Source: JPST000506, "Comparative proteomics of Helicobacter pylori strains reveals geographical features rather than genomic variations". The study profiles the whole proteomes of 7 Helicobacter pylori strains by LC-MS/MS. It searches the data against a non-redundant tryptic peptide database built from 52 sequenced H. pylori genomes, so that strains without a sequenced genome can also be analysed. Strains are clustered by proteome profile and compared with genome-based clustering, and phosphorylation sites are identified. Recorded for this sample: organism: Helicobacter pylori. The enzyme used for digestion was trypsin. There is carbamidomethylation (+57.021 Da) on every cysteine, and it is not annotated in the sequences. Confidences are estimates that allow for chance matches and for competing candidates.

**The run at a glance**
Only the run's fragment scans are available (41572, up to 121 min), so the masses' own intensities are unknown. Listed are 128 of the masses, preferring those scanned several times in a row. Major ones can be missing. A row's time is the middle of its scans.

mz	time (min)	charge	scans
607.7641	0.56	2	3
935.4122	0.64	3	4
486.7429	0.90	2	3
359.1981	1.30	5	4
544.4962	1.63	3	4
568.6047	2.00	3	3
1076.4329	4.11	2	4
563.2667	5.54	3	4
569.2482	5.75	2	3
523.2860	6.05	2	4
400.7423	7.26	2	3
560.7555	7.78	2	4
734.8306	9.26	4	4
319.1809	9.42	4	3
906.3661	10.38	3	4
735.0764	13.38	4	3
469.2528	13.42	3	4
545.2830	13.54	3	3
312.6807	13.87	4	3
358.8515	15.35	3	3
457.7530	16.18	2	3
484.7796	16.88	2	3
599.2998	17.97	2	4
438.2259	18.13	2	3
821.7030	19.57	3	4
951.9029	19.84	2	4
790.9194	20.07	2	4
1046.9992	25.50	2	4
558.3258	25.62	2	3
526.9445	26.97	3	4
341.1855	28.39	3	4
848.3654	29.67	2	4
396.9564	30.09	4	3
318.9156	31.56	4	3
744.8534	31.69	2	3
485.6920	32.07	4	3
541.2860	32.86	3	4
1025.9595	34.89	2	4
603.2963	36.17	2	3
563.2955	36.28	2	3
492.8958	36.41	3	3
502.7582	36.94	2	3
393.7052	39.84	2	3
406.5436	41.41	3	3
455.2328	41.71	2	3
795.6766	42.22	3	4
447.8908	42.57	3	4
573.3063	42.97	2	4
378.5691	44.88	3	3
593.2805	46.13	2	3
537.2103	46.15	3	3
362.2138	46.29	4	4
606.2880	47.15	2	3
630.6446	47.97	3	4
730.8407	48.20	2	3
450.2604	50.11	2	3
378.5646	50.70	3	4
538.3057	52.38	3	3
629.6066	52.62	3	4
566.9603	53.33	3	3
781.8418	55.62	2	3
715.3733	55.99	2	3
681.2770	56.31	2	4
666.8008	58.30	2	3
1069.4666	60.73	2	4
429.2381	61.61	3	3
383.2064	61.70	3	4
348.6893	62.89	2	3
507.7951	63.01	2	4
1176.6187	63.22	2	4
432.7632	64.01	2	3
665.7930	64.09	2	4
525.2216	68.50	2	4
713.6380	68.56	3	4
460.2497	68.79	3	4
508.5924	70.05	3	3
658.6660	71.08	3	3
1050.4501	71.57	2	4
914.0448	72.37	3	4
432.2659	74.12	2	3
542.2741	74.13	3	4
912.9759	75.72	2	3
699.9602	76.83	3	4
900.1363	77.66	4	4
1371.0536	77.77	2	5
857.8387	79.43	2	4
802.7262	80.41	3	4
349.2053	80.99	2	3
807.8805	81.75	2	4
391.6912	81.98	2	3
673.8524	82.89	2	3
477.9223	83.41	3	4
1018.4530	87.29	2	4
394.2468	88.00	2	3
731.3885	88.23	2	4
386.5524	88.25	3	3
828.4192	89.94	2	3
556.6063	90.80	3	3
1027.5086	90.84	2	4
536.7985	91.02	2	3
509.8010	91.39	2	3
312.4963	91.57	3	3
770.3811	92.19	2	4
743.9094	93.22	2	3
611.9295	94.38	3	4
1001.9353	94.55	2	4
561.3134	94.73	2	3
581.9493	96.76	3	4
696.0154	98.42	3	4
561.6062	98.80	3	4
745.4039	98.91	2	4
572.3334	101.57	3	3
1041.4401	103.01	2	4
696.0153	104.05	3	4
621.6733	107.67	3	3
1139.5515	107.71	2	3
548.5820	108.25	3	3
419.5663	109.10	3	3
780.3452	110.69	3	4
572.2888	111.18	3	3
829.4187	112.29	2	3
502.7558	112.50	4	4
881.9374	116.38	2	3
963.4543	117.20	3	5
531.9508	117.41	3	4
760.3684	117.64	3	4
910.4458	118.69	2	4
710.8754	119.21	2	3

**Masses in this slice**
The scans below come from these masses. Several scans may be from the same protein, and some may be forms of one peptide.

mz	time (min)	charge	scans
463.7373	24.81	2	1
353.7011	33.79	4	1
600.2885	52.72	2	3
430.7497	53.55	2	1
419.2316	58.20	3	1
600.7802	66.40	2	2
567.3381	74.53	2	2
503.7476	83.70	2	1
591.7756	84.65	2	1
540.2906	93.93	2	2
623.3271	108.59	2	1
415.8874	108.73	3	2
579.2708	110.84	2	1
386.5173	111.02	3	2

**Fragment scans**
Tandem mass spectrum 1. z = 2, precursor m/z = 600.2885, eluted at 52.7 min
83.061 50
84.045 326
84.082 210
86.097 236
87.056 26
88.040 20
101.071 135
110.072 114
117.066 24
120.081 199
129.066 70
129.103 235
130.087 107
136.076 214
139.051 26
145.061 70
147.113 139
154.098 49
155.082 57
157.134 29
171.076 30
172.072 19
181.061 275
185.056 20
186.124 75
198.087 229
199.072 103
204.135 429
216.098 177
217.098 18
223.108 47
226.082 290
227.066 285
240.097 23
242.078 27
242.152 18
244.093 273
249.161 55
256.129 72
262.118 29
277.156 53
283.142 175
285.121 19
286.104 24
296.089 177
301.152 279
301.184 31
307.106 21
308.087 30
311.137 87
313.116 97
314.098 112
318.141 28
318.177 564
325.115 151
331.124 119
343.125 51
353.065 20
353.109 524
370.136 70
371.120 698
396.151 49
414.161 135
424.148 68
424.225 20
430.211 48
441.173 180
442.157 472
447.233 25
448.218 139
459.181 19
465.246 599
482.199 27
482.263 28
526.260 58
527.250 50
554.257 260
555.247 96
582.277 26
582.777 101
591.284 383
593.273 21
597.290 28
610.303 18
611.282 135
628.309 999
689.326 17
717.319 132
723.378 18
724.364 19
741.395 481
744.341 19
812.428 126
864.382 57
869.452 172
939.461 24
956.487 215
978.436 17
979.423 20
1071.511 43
What it could be:
1. QDSGAIYFNGK (confidence 99%)
Source protein: Dipeptide transport system ATP-binding protein (dppF, A0A238GU56)
Ion assignments: Q-NH3 immonium (84.045); K-NH3 immonium (84.082); L/I immonium (86.097); N immonium (87.056); D immonium (88.040); a1 (101.071); internal SG-CO (117.066); F immonium (120.081); internal GA (129.066); y1-H2O (129.103); y1-NH3 (130.087); Y immonium (136.076); internal SG (145.061); y1 (147.113); internal NG (172.072); y2-H2O (186.124); y2 (204.135); a2 (216.098); b2-H2O (226.082); b2-NH3 (227.066); internal GAI (242.152); b2 (244.093); internal IY-CO (249.161); internal FN (262.118); internal IY (277.156); internal YF-CO (283.142); y3-NH3 (301.152); internal YF (311.137); b3-H2O (313.116); b3-NH3 (314.098); y3 (318.177); b3 (331.124); b4-H2O (370.136); b4-NH3 (371.120); internal IYF (424.225); b5-H2O (441.173); b5-NH3 (442.157); y4-H2O (447.233); y4-NH3 (448.218); b5 (459.181); y4 (465.246); y10-H2O²⁺ (527.250); b6-H2O (554.257); b6-NH3 (555.247); p-H2O²⁺ (591.284); y5-NH3 (611.282); y5 (628.309); b7-H2O (717.319); y6-NH3 (724.364); y6 (741.395); y7 (812.428); b8-H2O (864.382); y8 (869.452); y9-NH3 (939.461); y9 (956.487); b9-H2O (978.436); b9-NH3 (979.423); y10 (1071.511)

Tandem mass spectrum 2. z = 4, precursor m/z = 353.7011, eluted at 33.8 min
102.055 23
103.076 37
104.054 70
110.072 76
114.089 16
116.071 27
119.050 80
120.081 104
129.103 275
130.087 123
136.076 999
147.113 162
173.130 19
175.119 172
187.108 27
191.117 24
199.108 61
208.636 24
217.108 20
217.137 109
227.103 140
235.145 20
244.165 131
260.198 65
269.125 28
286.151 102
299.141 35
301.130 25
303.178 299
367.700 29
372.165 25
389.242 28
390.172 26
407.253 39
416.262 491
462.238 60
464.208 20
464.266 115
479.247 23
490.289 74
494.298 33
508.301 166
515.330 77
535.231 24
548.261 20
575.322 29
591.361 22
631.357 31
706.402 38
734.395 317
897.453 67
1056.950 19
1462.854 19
What it could be:
1. RHLTPEYVIQR (confidence 50%)
2. RHITPEYVIQR (confidence 50%)
Source protein: Lipoprotein (HG562_02740, A0AAE7TS54)
Ion assignments (top candidate): E immonium (102.055); H immonium (110.072); Y immonium (136.076); y1 (175.119); internal TP (199.108); y3²⁺ (208.636); internal PE (227.103); y2-NH3 (286.151); y2 (303.178); b6²⁺ (367.700); b3-H2O (389.242); b3 (407.253); y3 (416.262); b4-H2O (490.289); b4 (508.301); y4 (515.330); a6 (706.402); b6 (734.395); b7 (897.453)

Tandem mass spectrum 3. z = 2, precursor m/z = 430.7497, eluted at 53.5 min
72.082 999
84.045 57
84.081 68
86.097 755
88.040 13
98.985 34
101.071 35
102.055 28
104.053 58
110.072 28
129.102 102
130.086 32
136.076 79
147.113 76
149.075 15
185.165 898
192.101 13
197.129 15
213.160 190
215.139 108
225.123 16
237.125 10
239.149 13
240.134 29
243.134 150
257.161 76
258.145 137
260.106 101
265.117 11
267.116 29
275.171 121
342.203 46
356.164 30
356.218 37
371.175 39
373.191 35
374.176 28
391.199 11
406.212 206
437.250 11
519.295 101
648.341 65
What it could be:
1. VLEIMQK (confidence 99%)
Source protein: Dipeptide transport system ATP-binding protein (dppF, A0A238GU56)
Ion assignments: V immonium (72.082); E-H2O immonium (84.045); K-NH3 immonium (84.081); L/I immonium (86.097); Q immonium (101.071); E immonium (102.055); M immonium (104.053); y1-H2O (129.102); y1-NH3 (130.086); y1 (147.113); a2 (185.165); b2 (213.160); internal LE-CO (215.139); internal LE-H2O (225.123); internal LE (243.134); y2-H2O (257.161); y2-NH3 (258.145); internal MQ (260.106); y2 (275.171); b3 (342.203); internal EIM-H2O (356.164); internal LEI (356.218); internal IMQ (373.191); internal EIM (374.176); y3 (406.212); y4 (519.295); y5 (648.341)

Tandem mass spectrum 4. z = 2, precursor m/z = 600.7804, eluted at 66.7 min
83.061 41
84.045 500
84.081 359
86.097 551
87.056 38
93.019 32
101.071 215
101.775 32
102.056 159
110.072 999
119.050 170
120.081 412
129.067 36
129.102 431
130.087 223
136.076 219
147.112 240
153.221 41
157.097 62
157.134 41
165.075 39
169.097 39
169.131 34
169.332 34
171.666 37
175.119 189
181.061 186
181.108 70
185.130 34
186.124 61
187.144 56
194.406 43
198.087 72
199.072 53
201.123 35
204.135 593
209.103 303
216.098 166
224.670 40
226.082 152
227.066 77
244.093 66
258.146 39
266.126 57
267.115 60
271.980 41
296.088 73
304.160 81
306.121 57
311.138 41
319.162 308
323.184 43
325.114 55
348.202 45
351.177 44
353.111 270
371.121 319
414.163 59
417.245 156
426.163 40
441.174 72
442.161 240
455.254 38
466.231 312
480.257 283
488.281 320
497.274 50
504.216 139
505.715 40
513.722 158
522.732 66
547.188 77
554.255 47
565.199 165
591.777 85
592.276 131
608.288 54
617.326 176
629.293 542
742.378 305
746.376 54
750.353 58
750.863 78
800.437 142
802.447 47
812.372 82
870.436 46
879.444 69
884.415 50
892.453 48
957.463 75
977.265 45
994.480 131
Relative to scan 1, the neutral mass is about 0.98 Da heavier. Recurring here: that scan's b2, y1 and y2. Shifted by that mass: that scan's y3 to 319.162, y4 to 466.231, y5 to 629.293, y6 to 742.378, y8 to 870.436.
What it could be:
1. QDSGAIYFN[Deamidated]GK (confidence 99%)
Source protein: Dipeptide transport system ATP-binding protein (dppF, A0A238GU56)
Ion assignments: Q-NH3 immonium (84.045); K-NH3 immonium (84.081); L/I immonium (86.097); a1 (101.071); F immonium (120.081); internal GA (129.067); y1-H2O (129.102); y1-NH3 (130.087); Y immonium (136.076); y1 (147.112); internal AI-CO (157.134); internal AI (185.130); y2-H2O (186.124); y2 (204.135); a2 (216.098); b2-H2O (226.082); b2-NH3 (227.066); b2 (244.093); internal YF (311.138); y3 (319.162); b4-NH3 (371.121); internal YFN[Deamidated] (426.163); b5-H2O (441.174); b5-NH3 (442.161); y4 (466.231); b6-H2O (554.255); p-H2O²⁺ (591.777); y5 (629.293); y6 (742.378); y8 (870.436); y9 (957.463)

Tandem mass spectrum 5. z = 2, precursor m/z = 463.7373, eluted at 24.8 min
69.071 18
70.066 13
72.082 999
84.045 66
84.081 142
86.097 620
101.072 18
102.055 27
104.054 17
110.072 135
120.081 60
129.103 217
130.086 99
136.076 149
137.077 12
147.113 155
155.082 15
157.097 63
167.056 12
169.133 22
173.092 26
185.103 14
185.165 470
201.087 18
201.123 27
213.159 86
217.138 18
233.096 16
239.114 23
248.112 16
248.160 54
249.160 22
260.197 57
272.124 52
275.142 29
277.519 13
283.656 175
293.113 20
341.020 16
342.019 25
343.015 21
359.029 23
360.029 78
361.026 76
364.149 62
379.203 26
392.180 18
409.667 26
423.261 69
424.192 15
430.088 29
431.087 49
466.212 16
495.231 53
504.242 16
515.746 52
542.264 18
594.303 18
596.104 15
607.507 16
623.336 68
What it could be:
1. VGDIYMTK (confidence 99%)
Source protein: Lipoprotein (HG562_02740, A0AAE7TS54)
Ion assignments: V immonium (72.082); K-NH3 immonium (84.081); L/I immonium (86.097); M immonium (104.054); a2 (129.103); y1-NH3 (130.086); Y immonium (136.076); Y immonium isotope (137.077); y1 (147.113); b2 (157.097); internal MT (233.096); y2 (248.160); b3 (272.124); y3 (379.203); internal DIY (392.180); y4 (542.264)

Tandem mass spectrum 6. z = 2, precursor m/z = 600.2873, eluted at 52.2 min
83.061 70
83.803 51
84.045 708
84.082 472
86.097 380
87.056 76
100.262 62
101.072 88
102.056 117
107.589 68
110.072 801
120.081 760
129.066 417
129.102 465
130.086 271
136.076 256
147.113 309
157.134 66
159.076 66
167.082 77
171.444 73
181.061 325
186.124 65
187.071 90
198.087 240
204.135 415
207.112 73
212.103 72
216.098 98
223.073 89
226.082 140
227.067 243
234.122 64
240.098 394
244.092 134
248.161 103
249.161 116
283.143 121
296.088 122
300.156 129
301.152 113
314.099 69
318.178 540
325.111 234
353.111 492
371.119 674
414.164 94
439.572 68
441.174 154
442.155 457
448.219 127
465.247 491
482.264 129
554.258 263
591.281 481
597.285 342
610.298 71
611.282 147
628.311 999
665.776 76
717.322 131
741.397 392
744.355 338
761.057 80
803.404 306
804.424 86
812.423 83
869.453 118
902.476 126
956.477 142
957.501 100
The same precursor as scan 1. Shared peaks include scan 1's b2, y1, y2, y3, y4, y5, y6 and y8.
What it could be:
1. QDSGAIYFNGK (confidence 99%)
Source protein: Dipeptide transport system ATP-binding protein (dppF, A0A238GU56)
Ion assignments: Q-NH3 immonium (84.045); K-NH3 immonium (84.082); L/I immonium (86.097); N immonium (87.056); a1 (101.072); F immonium (120.081); internal GA (129.066); y1-H2O (129.102); y1-NH3 (130.086); Y immonium (136.076); y1 (147.113); y2-H2O (186.124); y2 (204.135); a2 (216.098); b2-H2O (226.082); b2-NH3 (227.067); b2 (244.092); y3-NH3 (301.152); b3-NH3 (314.099); y3 (318.178); b4-NH3 (371.119); b5-H2O (441.174); b5-NH3 (442.155); y4-NH3 (448.219); y4 (465.247); b6-H2O (554.258); p-H2O²⁺ (591.281); y5-NH3 (611.282); y5 (628.311); b7-H2O (717.322); y6 (741.397); y8 (869.453)

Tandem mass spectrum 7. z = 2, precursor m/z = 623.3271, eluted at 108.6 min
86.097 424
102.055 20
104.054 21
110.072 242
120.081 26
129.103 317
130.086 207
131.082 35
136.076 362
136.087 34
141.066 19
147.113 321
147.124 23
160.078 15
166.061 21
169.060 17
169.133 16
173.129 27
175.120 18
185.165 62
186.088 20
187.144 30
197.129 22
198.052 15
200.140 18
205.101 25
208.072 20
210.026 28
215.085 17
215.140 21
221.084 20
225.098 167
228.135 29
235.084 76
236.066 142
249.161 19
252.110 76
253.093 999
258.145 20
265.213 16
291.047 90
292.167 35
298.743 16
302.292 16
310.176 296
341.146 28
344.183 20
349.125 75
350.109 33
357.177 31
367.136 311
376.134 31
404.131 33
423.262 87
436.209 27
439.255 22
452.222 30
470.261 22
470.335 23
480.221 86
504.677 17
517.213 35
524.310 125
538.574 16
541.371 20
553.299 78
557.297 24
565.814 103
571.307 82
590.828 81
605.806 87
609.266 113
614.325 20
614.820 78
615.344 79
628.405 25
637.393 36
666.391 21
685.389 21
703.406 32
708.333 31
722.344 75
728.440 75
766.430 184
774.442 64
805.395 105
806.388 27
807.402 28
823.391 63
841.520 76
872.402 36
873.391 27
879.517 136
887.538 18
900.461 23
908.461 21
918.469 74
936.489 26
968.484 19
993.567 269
What it could be:
1. DHNIEITLYK (confidence 99%)
Source protein: Lipoprotein (HG562_02740, A0AAE7TS54)
Ion assignments: L/I immonium (86.097); E immonium (102.055); H immonium (110.072); y1-H2O (129.103); y1-NH3 (130.086); Y immonium (136.076); y1 (147.113); internal IT-CO (187.144); internal IT-H2O (197.129); internal NI-CO (200.140); internal IT (215.140); a2 (225.098); internal NI (228.135); b2-H2O (235.084); internal HN (252.110); b2 (253.093); y2-H2O (292.167); y2 (310.176); internal EIT (344.183); b3-H2O (349.125); b3-NH3 (350.109); internal NIE (357.177); b3 (367.136); y3 (423.262); internal NIEI (470.261); b4 (480.221); y4 (524.310); y9-NH3²⁺ (557.297); y9²⁺ (565.814); b5 (609.266); p-H2O²⁺ (614.325); p-NH3²⁺ (614.820); y5 (637.393); b6 (722.344); y6 (766.430); b7-H2O (805.395); b7 (823.391); y7 (879.517); b8-H2O (918.469); b8 (936.489); y8 (993.567)

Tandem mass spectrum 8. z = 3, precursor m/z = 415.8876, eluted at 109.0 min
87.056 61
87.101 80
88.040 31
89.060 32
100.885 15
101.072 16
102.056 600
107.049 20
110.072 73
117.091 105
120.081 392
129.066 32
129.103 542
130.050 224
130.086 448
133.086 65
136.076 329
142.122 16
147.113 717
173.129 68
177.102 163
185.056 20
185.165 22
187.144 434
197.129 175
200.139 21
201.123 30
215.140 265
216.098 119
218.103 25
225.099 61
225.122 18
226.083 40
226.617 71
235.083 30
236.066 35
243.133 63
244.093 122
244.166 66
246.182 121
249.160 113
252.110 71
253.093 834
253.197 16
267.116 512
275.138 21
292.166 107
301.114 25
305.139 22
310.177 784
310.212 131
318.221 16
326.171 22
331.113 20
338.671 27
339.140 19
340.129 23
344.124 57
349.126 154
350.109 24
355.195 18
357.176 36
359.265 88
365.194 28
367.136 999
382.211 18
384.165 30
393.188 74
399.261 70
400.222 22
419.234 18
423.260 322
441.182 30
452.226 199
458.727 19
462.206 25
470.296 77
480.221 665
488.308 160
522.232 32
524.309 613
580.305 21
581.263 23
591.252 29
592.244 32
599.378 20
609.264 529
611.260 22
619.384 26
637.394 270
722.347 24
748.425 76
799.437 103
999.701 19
The same neutral mass as scan 7, in a different charge state and at about the same time. The peaks in common include that scan's b4, b5, b6, y1, y2, y3, y4 and y5.
What it could be:
1. DHNIEITLYK (confidence 99%)
Source protein: Lipoprotein (HG562_02740, A0AAE7TS54)
Ion assignments: N immonium (87.056); a1 (88.040); E immonium (102.056); H immonium (110.072); y1-H2O (129.103); y1-NH3 (130.086); Y immonium (136.076); y1 (147.113); internal IT-CO (187.144); internal IT-H2O (197.129); internal IT (215.140); a2 (225.099); internal IE-H2O (225.122); b2-H2O (235.083); internal IE (243.133); internal HN (252.110); b2 (253.093); y2-H2O (292.166); b5²⁺ (305.139); y2 (310.177); a3 (339.140); b3-H2O (349.126); b3-NH3 (350.109); internal NIE (357.176); internal HNI (365.194); b3 (367.136); y3 (423.260); a4 (452.226); b4-H2O (462.206); b4 (480.221); y4 (524.309); b5-H2O (591.252); b5 (609.264); y5-H2O (619.384); y5 (637.394); b6 (722.347); y6-H2O (748.425)

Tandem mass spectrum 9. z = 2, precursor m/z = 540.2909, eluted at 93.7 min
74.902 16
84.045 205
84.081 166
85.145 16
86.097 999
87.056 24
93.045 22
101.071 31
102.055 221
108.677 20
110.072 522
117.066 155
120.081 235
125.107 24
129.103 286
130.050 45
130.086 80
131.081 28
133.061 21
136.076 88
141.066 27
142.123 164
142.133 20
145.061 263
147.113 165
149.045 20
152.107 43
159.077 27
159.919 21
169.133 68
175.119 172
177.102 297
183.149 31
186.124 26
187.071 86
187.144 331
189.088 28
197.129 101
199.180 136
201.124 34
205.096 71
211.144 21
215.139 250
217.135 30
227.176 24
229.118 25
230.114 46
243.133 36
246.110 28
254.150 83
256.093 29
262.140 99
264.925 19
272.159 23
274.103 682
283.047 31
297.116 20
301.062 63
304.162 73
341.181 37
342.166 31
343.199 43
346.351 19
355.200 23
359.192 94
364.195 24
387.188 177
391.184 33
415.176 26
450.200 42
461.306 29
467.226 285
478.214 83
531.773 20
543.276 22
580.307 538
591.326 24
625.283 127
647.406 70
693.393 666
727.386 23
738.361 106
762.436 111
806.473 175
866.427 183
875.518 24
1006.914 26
What it could be:
1. SGEIILYER (confidence 99%)
Source protein: Lipoprotein (HG562_02740, A0AAE7TS54)
Ion assignments: E-H2O immonium (84.045); L/I immonium (86.097); E immonium (102.055); a2 (117.066); Y immonium (136.076); b2 (145.061); internal GE-CO (159.077); y1 (175.119); internal GE (187.071); internal II-CO (199.180); internal EI-CO (215.139); internal II (227.176); internal EI (243.133); a3 (246.110); b3-H2O (256.093); b3 (274.103); y2 (304.162); a4 (359.192); b4 (387.188); y3-NH3 (450.200); y3 (467.226); p-NH3²⁺ (531.773); y4 (580.307); y5 (693.393); y6 (806.473)
Probable second peptide in the scan: GFLDSVSVKK (2+, m/z 540.31): y1 (147.113); b2 (205.096); y4 (461.306); y6 (647.406); y7 (762.436); y8 (875.518)

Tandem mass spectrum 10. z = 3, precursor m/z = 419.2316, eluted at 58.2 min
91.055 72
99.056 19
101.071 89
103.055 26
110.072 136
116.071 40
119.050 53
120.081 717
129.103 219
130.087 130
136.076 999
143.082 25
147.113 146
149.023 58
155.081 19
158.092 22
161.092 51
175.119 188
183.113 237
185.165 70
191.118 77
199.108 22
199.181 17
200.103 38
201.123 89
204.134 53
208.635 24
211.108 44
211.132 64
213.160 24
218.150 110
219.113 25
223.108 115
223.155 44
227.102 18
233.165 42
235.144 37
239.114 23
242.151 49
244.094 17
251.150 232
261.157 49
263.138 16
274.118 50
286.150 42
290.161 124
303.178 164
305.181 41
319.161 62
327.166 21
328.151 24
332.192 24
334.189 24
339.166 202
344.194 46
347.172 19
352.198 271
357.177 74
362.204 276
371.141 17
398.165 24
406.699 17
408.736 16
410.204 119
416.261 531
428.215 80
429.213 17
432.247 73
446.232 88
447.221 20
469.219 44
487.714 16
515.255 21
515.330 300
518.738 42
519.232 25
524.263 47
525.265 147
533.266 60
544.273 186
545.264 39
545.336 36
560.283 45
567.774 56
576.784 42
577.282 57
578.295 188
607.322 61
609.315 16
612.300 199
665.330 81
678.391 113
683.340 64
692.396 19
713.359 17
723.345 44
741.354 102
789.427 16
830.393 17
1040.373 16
What it could be:
1. HLTPEYVIQR (confidence 50%)
2. HITPEYVIQR (confidence 50%)
Source protein: Lipoprotein (HG562_02740, A0AAE7TS54)
Ion assignments (top candidate): Q immonium (101.071); H immonium (110.072); Y immonium (136.076); y1-NH3 (158.092); y1 (175.119); y3²⁺ (208.635); a2 (223.155); b2 (251.150); y2-NH3 (286.150); y2 (303.178); internal TPE (328.151); b3-H2O (334.189); b3 (352.198); y3 (416.261); y4 (515.330); b5-H2O (560.283); b5 (578.295); y5 (678.391); a6 (713.359); b6-H2O (723.345); b6 (741.354); y6-H2O (789.427)
Probable second peptide in the scan: EVQAFASYGSAK (3+, m/z 419.88): y1 (147.113); y2 (218.150); y3 (305.181); b3 (357.177); y4 (362.204); b4 (428.215); y5 (525.265); y6 (612.300); y7 (683.340)

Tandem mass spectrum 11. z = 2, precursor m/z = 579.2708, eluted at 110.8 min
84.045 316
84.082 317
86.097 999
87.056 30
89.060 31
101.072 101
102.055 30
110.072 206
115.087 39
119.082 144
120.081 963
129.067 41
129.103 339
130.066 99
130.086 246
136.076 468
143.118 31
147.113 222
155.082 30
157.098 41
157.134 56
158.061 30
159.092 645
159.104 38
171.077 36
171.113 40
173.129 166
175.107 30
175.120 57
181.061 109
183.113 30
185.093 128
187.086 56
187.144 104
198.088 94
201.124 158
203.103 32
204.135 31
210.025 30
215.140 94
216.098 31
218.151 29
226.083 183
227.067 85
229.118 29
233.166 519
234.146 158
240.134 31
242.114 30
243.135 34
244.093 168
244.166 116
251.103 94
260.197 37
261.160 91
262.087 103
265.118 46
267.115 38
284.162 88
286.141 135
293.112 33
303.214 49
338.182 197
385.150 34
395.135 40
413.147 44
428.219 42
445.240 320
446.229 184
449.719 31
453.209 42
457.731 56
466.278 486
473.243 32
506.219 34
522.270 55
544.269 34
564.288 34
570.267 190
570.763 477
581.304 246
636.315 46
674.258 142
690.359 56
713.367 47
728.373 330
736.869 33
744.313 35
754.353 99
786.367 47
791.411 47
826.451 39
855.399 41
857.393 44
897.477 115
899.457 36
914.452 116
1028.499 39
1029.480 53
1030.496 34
What it could be:
1. QDWFDYRK (confidence 99%)
Source protein: Dipeptide transport system ATP-binding protein (dppF, A0A238GU56)
Ion assignments: Q-NH3 immonium (84.045); K-NH3 immonium (84.082); a1 (101.072); F immonium (120.081); y1-H2O (129.103); y1-NH3 (130.086); Y immonium (136.076); y1 (147.113); W immonium (159.092); a2 (216.098); b2-H2O (226.083); b2-NH3 (227.067); b2 (244.093); y2 (303.214); b3-NH3 (413.147); y6²⁺ (457.731); y3 (466.278); b7²⁺ (506.219); p-H2O²⁺ (570.267); p-NH3²⁺ (570.763); y4 (581.304); b5-H2O (674.258); y5 (728.373); y6 (914.452); y7 (1029.480)

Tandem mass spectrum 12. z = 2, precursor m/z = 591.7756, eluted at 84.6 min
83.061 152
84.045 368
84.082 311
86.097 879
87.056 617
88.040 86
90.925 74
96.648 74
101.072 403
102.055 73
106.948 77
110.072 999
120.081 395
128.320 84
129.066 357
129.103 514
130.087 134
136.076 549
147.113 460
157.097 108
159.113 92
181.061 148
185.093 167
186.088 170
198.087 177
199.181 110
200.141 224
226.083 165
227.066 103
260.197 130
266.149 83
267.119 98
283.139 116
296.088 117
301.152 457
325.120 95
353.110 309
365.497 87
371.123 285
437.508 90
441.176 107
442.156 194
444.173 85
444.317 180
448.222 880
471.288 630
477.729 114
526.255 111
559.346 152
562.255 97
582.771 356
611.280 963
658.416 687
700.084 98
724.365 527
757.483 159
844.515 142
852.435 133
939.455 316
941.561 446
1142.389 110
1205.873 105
Compared with scan 6, the neutral mass is about 17.02 Da lighter. Shared peaks include that scan's y1. Shifted by that mass: scan 6's y3 to 301.152, y4 to 448.222, y5 to 611.280, y6 to 724.365, y8 to 852.435.
What it could be:
1. QDSGAIYFN[Ammonia-loss]GK (confidence 75%)
2. another sequence or form (confidence 25%)
Source protein: Dipeptide transport system ATP-binding protein (dppF, A0A238GU56), if the peptide is right
Ion assignments: Q-NH3 immonium (84.045); K-NH3 immonium (84.082); L/I immonium (86.097); D immonium (88.040); a1 (101.072); F immonium (120.081); internal GA (129.066); y1-H2O (129.103); y1-NH3 (130.087); Y immonium (136.076); y1 (147.113); b2-H2O (226.083); b2-NH3 (227.066); y3-H2O (283.139); y3 (301.152); b4-NH3 (371.123); b5-H2O (441.176); b5-NH3 (442.156); y4 (448.222); p-H2O²⁺ (582.771); y5 (611.280); y6 (724.365); y8 (852.435); y9 (939.455)

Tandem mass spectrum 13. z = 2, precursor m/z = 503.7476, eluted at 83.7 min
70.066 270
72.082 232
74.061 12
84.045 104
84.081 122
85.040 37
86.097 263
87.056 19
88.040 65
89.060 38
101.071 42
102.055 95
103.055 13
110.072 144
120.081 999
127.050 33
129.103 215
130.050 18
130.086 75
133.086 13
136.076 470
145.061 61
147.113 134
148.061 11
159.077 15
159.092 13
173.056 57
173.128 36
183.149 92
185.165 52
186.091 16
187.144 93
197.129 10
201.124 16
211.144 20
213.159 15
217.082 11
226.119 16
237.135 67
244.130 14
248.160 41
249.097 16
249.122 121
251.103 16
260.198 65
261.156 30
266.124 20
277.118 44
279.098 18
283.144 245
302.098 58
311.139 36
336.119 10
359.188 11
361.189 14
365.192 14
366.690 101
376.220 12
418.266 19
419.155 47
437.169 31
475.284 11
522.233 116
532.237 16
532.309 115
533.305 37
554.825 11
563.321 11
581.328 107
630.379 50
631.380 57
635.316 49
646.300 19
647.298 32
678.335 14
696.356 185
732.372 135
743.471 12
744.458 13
What it could be:
1. FYDYGTIK (confidence 98%)
Source protein: Lipoprotein (HG562_02740, A0AAE7TS54)
Ion assignments: T immonium (74.061); K-NH3 immonium (84.081); L/I immonium (86.097); D immonium (88.040); F immonium (120.081); y1-H2O (129.103); y1-NH3 (130.086); Y immonium (136.076); y1 (147.113); internal GT (159.077); y4-NH3²⁺ (201.124); internal YD-CO (251.103); y2 (260.198); internal YD (279.098); a2 (283.144); b2 (311.139); internal DYG (336.119); y4 (418.266); internal DYGT (437.169); y5-H2O (563.321); y5 (581.328); y6 (696.356)
Probable second peptide in the scan: DGEVVHQLVGVQTK (3+, m/z 503.61): b2 (173.056); y2 (248.160); b3 (302.098); y3 (376.220); y4 (475.284); y5 (532.309); y6 (631.380); y7 (744.458)

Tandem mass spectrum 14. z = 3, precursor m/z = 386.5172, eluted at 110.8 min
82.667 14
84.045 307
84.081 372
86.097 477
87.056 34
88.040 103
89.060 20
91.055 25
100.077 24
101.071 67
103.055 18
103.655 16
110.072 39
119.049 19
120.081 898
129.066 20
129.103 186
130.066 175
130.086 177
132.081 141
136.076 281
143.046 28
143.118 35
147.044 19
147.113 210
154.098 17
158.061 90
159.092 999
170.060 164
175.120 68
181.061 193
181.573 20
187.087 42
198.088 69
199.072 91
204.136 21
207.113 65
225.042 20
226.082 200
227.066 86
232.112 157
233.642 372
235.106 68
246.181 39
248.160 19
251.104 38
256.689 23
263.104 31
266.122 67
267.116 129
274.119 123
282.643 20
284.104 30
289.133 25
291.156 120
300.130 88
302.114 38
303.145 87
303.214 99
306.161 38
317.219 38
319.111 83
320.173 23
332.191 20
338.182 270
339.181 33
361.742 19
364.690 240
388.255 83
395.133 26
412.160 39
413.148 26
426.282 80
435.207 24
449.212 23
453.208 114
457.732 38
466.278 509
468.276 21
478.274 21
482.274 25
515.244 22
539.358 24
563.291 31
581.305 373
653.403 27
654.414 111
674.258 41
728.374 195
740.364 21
Same neutral mass as scan 11, at another charge and at about the same time. Recurring here: that scan's y1, y2, y3, y4, y5 and y6²⁺.
What it could be:
1. QDWFDYRK (confidence 99%)
Source protein: Dipeptide transport system ATP-binding protein (dppF, A0A238GU56)
Ion assignments: Q-NH3 immonium (84.045); K-NH3 immonium (84.081); D immonium (88.040); a1 (101.071); F immonium (120.081); y1-H2O (129.103); y1-NH3 (130.086); Y immonium (136.076); y1 (147.113); W immonium (159.092); b2-H2O (226.082); b2-NH3 (227.066); y3²⁺ (233.642); internal FD-CO (235.106); internal FD (263.104); internal DW-CO (274.119); y4-NH3²⁺ (282.643); y4²⁺ (291.156); internal DW (302.114); y2 (303.214); internal YR (320.173); y5²⁺ (364.690); b3-H2O (412.160); b3-NH3 (413.148); y6-NH3²⁺ (449.212); y6²⁺ (457.732); y3 (466.278); y7²⁺ (515.244); y4-H2O (563.291); y4 (581.305); b5-H2O (674.258); y5 (728.374)

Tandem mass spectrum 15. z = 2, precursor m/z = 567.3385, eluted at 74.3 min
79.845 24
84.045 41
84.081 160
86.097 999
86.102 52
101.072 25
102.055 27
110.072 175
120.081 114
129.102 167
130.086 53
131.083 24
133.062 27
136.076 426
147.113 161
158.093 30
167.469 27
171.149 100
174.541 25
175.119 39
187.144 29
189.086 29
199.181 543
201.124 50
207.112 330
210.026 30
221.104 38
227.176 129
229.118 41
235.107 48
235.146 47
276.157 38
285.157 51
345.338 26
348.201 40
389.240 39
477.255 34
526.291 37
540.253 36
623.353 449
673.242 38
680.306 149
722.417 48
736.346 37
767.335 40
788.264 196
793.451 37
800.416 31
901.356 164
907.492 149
What it could be:
1. LLNAVPHLEK (confidence 99%)
Source protein: Dipeptide transport system ATP-binding protein (dppF, A0A238GU56)
Ion assignments: E-H2O immonium (84.045); K-NH3 immonium (84.081); L/I immonium (86.097); E immonium (102.055); H immonium (110.072); y1-H2O (129.102); y1-NH3 (130.086); y1 (147.113); a2 (199.181); b2 (227.176); y2 (276.157); internal NAV (285.157); internal PHL (348.201); y3 (389.240); y4 (526.291); y5 (623.353); y6 (722.417); y7 (793.451); y8 (907.492)

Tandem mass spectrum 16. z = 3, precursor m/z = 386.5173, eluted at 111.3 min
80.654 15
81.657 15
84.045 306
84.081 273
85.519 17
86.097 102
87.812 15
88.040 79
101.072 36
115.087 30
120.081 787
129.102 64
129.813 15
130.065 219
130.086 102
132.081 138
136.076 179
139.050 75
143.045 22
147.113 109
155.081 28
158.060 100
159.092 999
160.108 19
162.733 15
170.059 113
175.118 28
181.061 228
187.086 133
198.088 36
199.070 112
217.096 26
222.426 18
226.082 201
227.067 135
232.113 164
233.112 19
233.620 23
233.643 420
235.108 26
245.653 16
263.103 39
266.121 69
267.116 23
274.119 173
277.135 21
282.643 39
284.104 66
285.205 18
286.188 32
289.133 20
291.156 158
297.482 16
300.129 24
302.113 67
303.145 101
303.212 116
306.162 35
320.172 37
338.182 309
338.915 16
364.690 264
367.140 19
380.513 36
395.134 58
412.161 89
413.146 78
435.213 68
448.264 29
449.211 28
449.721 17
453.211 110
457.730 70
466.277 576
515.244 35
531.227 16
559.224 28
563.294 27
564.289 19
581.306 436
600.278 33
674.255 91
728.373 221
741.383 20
The same precursor as scan 14. Shared peaks include that scan's y3, y3²⁺, y4, y4²⁺, y5, y5²⁺, y6²⁺ and y7²⁺.
What it could be:
1. QDWFDYRK (confidence 99%)
Source protein: Dipeptide transport system ATP-binding protein (dppF, A0A238GU56)
Ion assignments: Q-NH3 immonium (84.045); K-NH3 immonium (84.081); D immonium (88.040); a1 (101.072); F immonium (120.081); y1-H2O (129.102); y1-NH3 (130.086); Y immonium (136.076); y1 (147.113); W immonium (159.092); b2-H2O (226.082); b2-NH3 (227.067); y3²⁺ (233.643); internal FD-CO (235.108); internal FD (263.103); internal DW-CO (274.119); y4-NH3²⁺ (282.643); y2-H2O (285.205); y2-NH3 (286.188); y4²⁺ (291.156); internal DW (302.113); y2 (303.212); internal YR (320.172); y5²⁺ (364.690); p-H2O³⁺ (380.513); b3-H2O (412.161); b3-NH3 (413.146); y3-H2O (448.264); y6²⁺ (457.730); y3 (466.277); y7²⁺ (515.244); y4-H2O (563.294); y4 (581.306); b5-H2O (674.255); y5 (728.373)

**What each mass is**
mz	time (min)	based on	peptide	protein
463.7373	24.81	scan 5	VGDIYMTK	Lipoprotein (A0AAE7TS54)
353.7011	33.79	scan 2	RHLTPEYVIQR (I or L uncertain)	Lipoprotein (A0AAE7TS54)
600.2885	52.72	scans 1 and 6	QDSGAIYFNGK	dppF
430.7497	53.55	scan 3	VLEIMQK	dppF
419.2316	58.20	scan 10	HLTPEYVIQR (I or L uncertain)	Lipoprotein (A0AAE7TS54)
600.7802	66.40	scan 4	QDSGAIYFN[Deamidated]GK	dppF
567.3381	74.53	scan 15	LLNAVPHLEK	dppF
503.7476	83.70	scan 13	FYDYGTIK	Lipoprotein (A0AAE7TS54)
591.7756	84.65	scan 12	QDSGAIYFN[Ammonia-loss]GK (uncertain)	dppF, if the peptide is right
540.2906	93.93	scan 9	SGEIILYER	Lipoprotein (A0AAE7TS54)
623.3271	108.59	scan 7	DHNIEITLYK	Lipoprotein (A0AAE7TS54)
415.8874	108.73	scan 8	DHNIEITLYK	Lipoprotein (A0AAE7TS54)
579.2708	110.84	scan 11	QDWFDYRK	dppF
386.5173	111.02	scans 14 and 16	QDWFDYRK	dppF

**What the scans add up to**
- Scans 1, 3, 4, 6, 11, 14, 15 and 16: 4 peptides of Dipeptide transport system ATP-binding protein (dppF, A0A238GU56). These scans cover residues 65-75, 83-90, 132-138 and 252-261 of its 268 residues. Scan 12 may belong here too.
- Scans 2, 5, 7, 8, 9, 10 and 13: 6 peptides of Lipoprotein (HG562_02740, A0AAE7TS54). These scans cover residues 67-74, 78-87, 92-99, 144-154 and 158-166 of its 205 residues.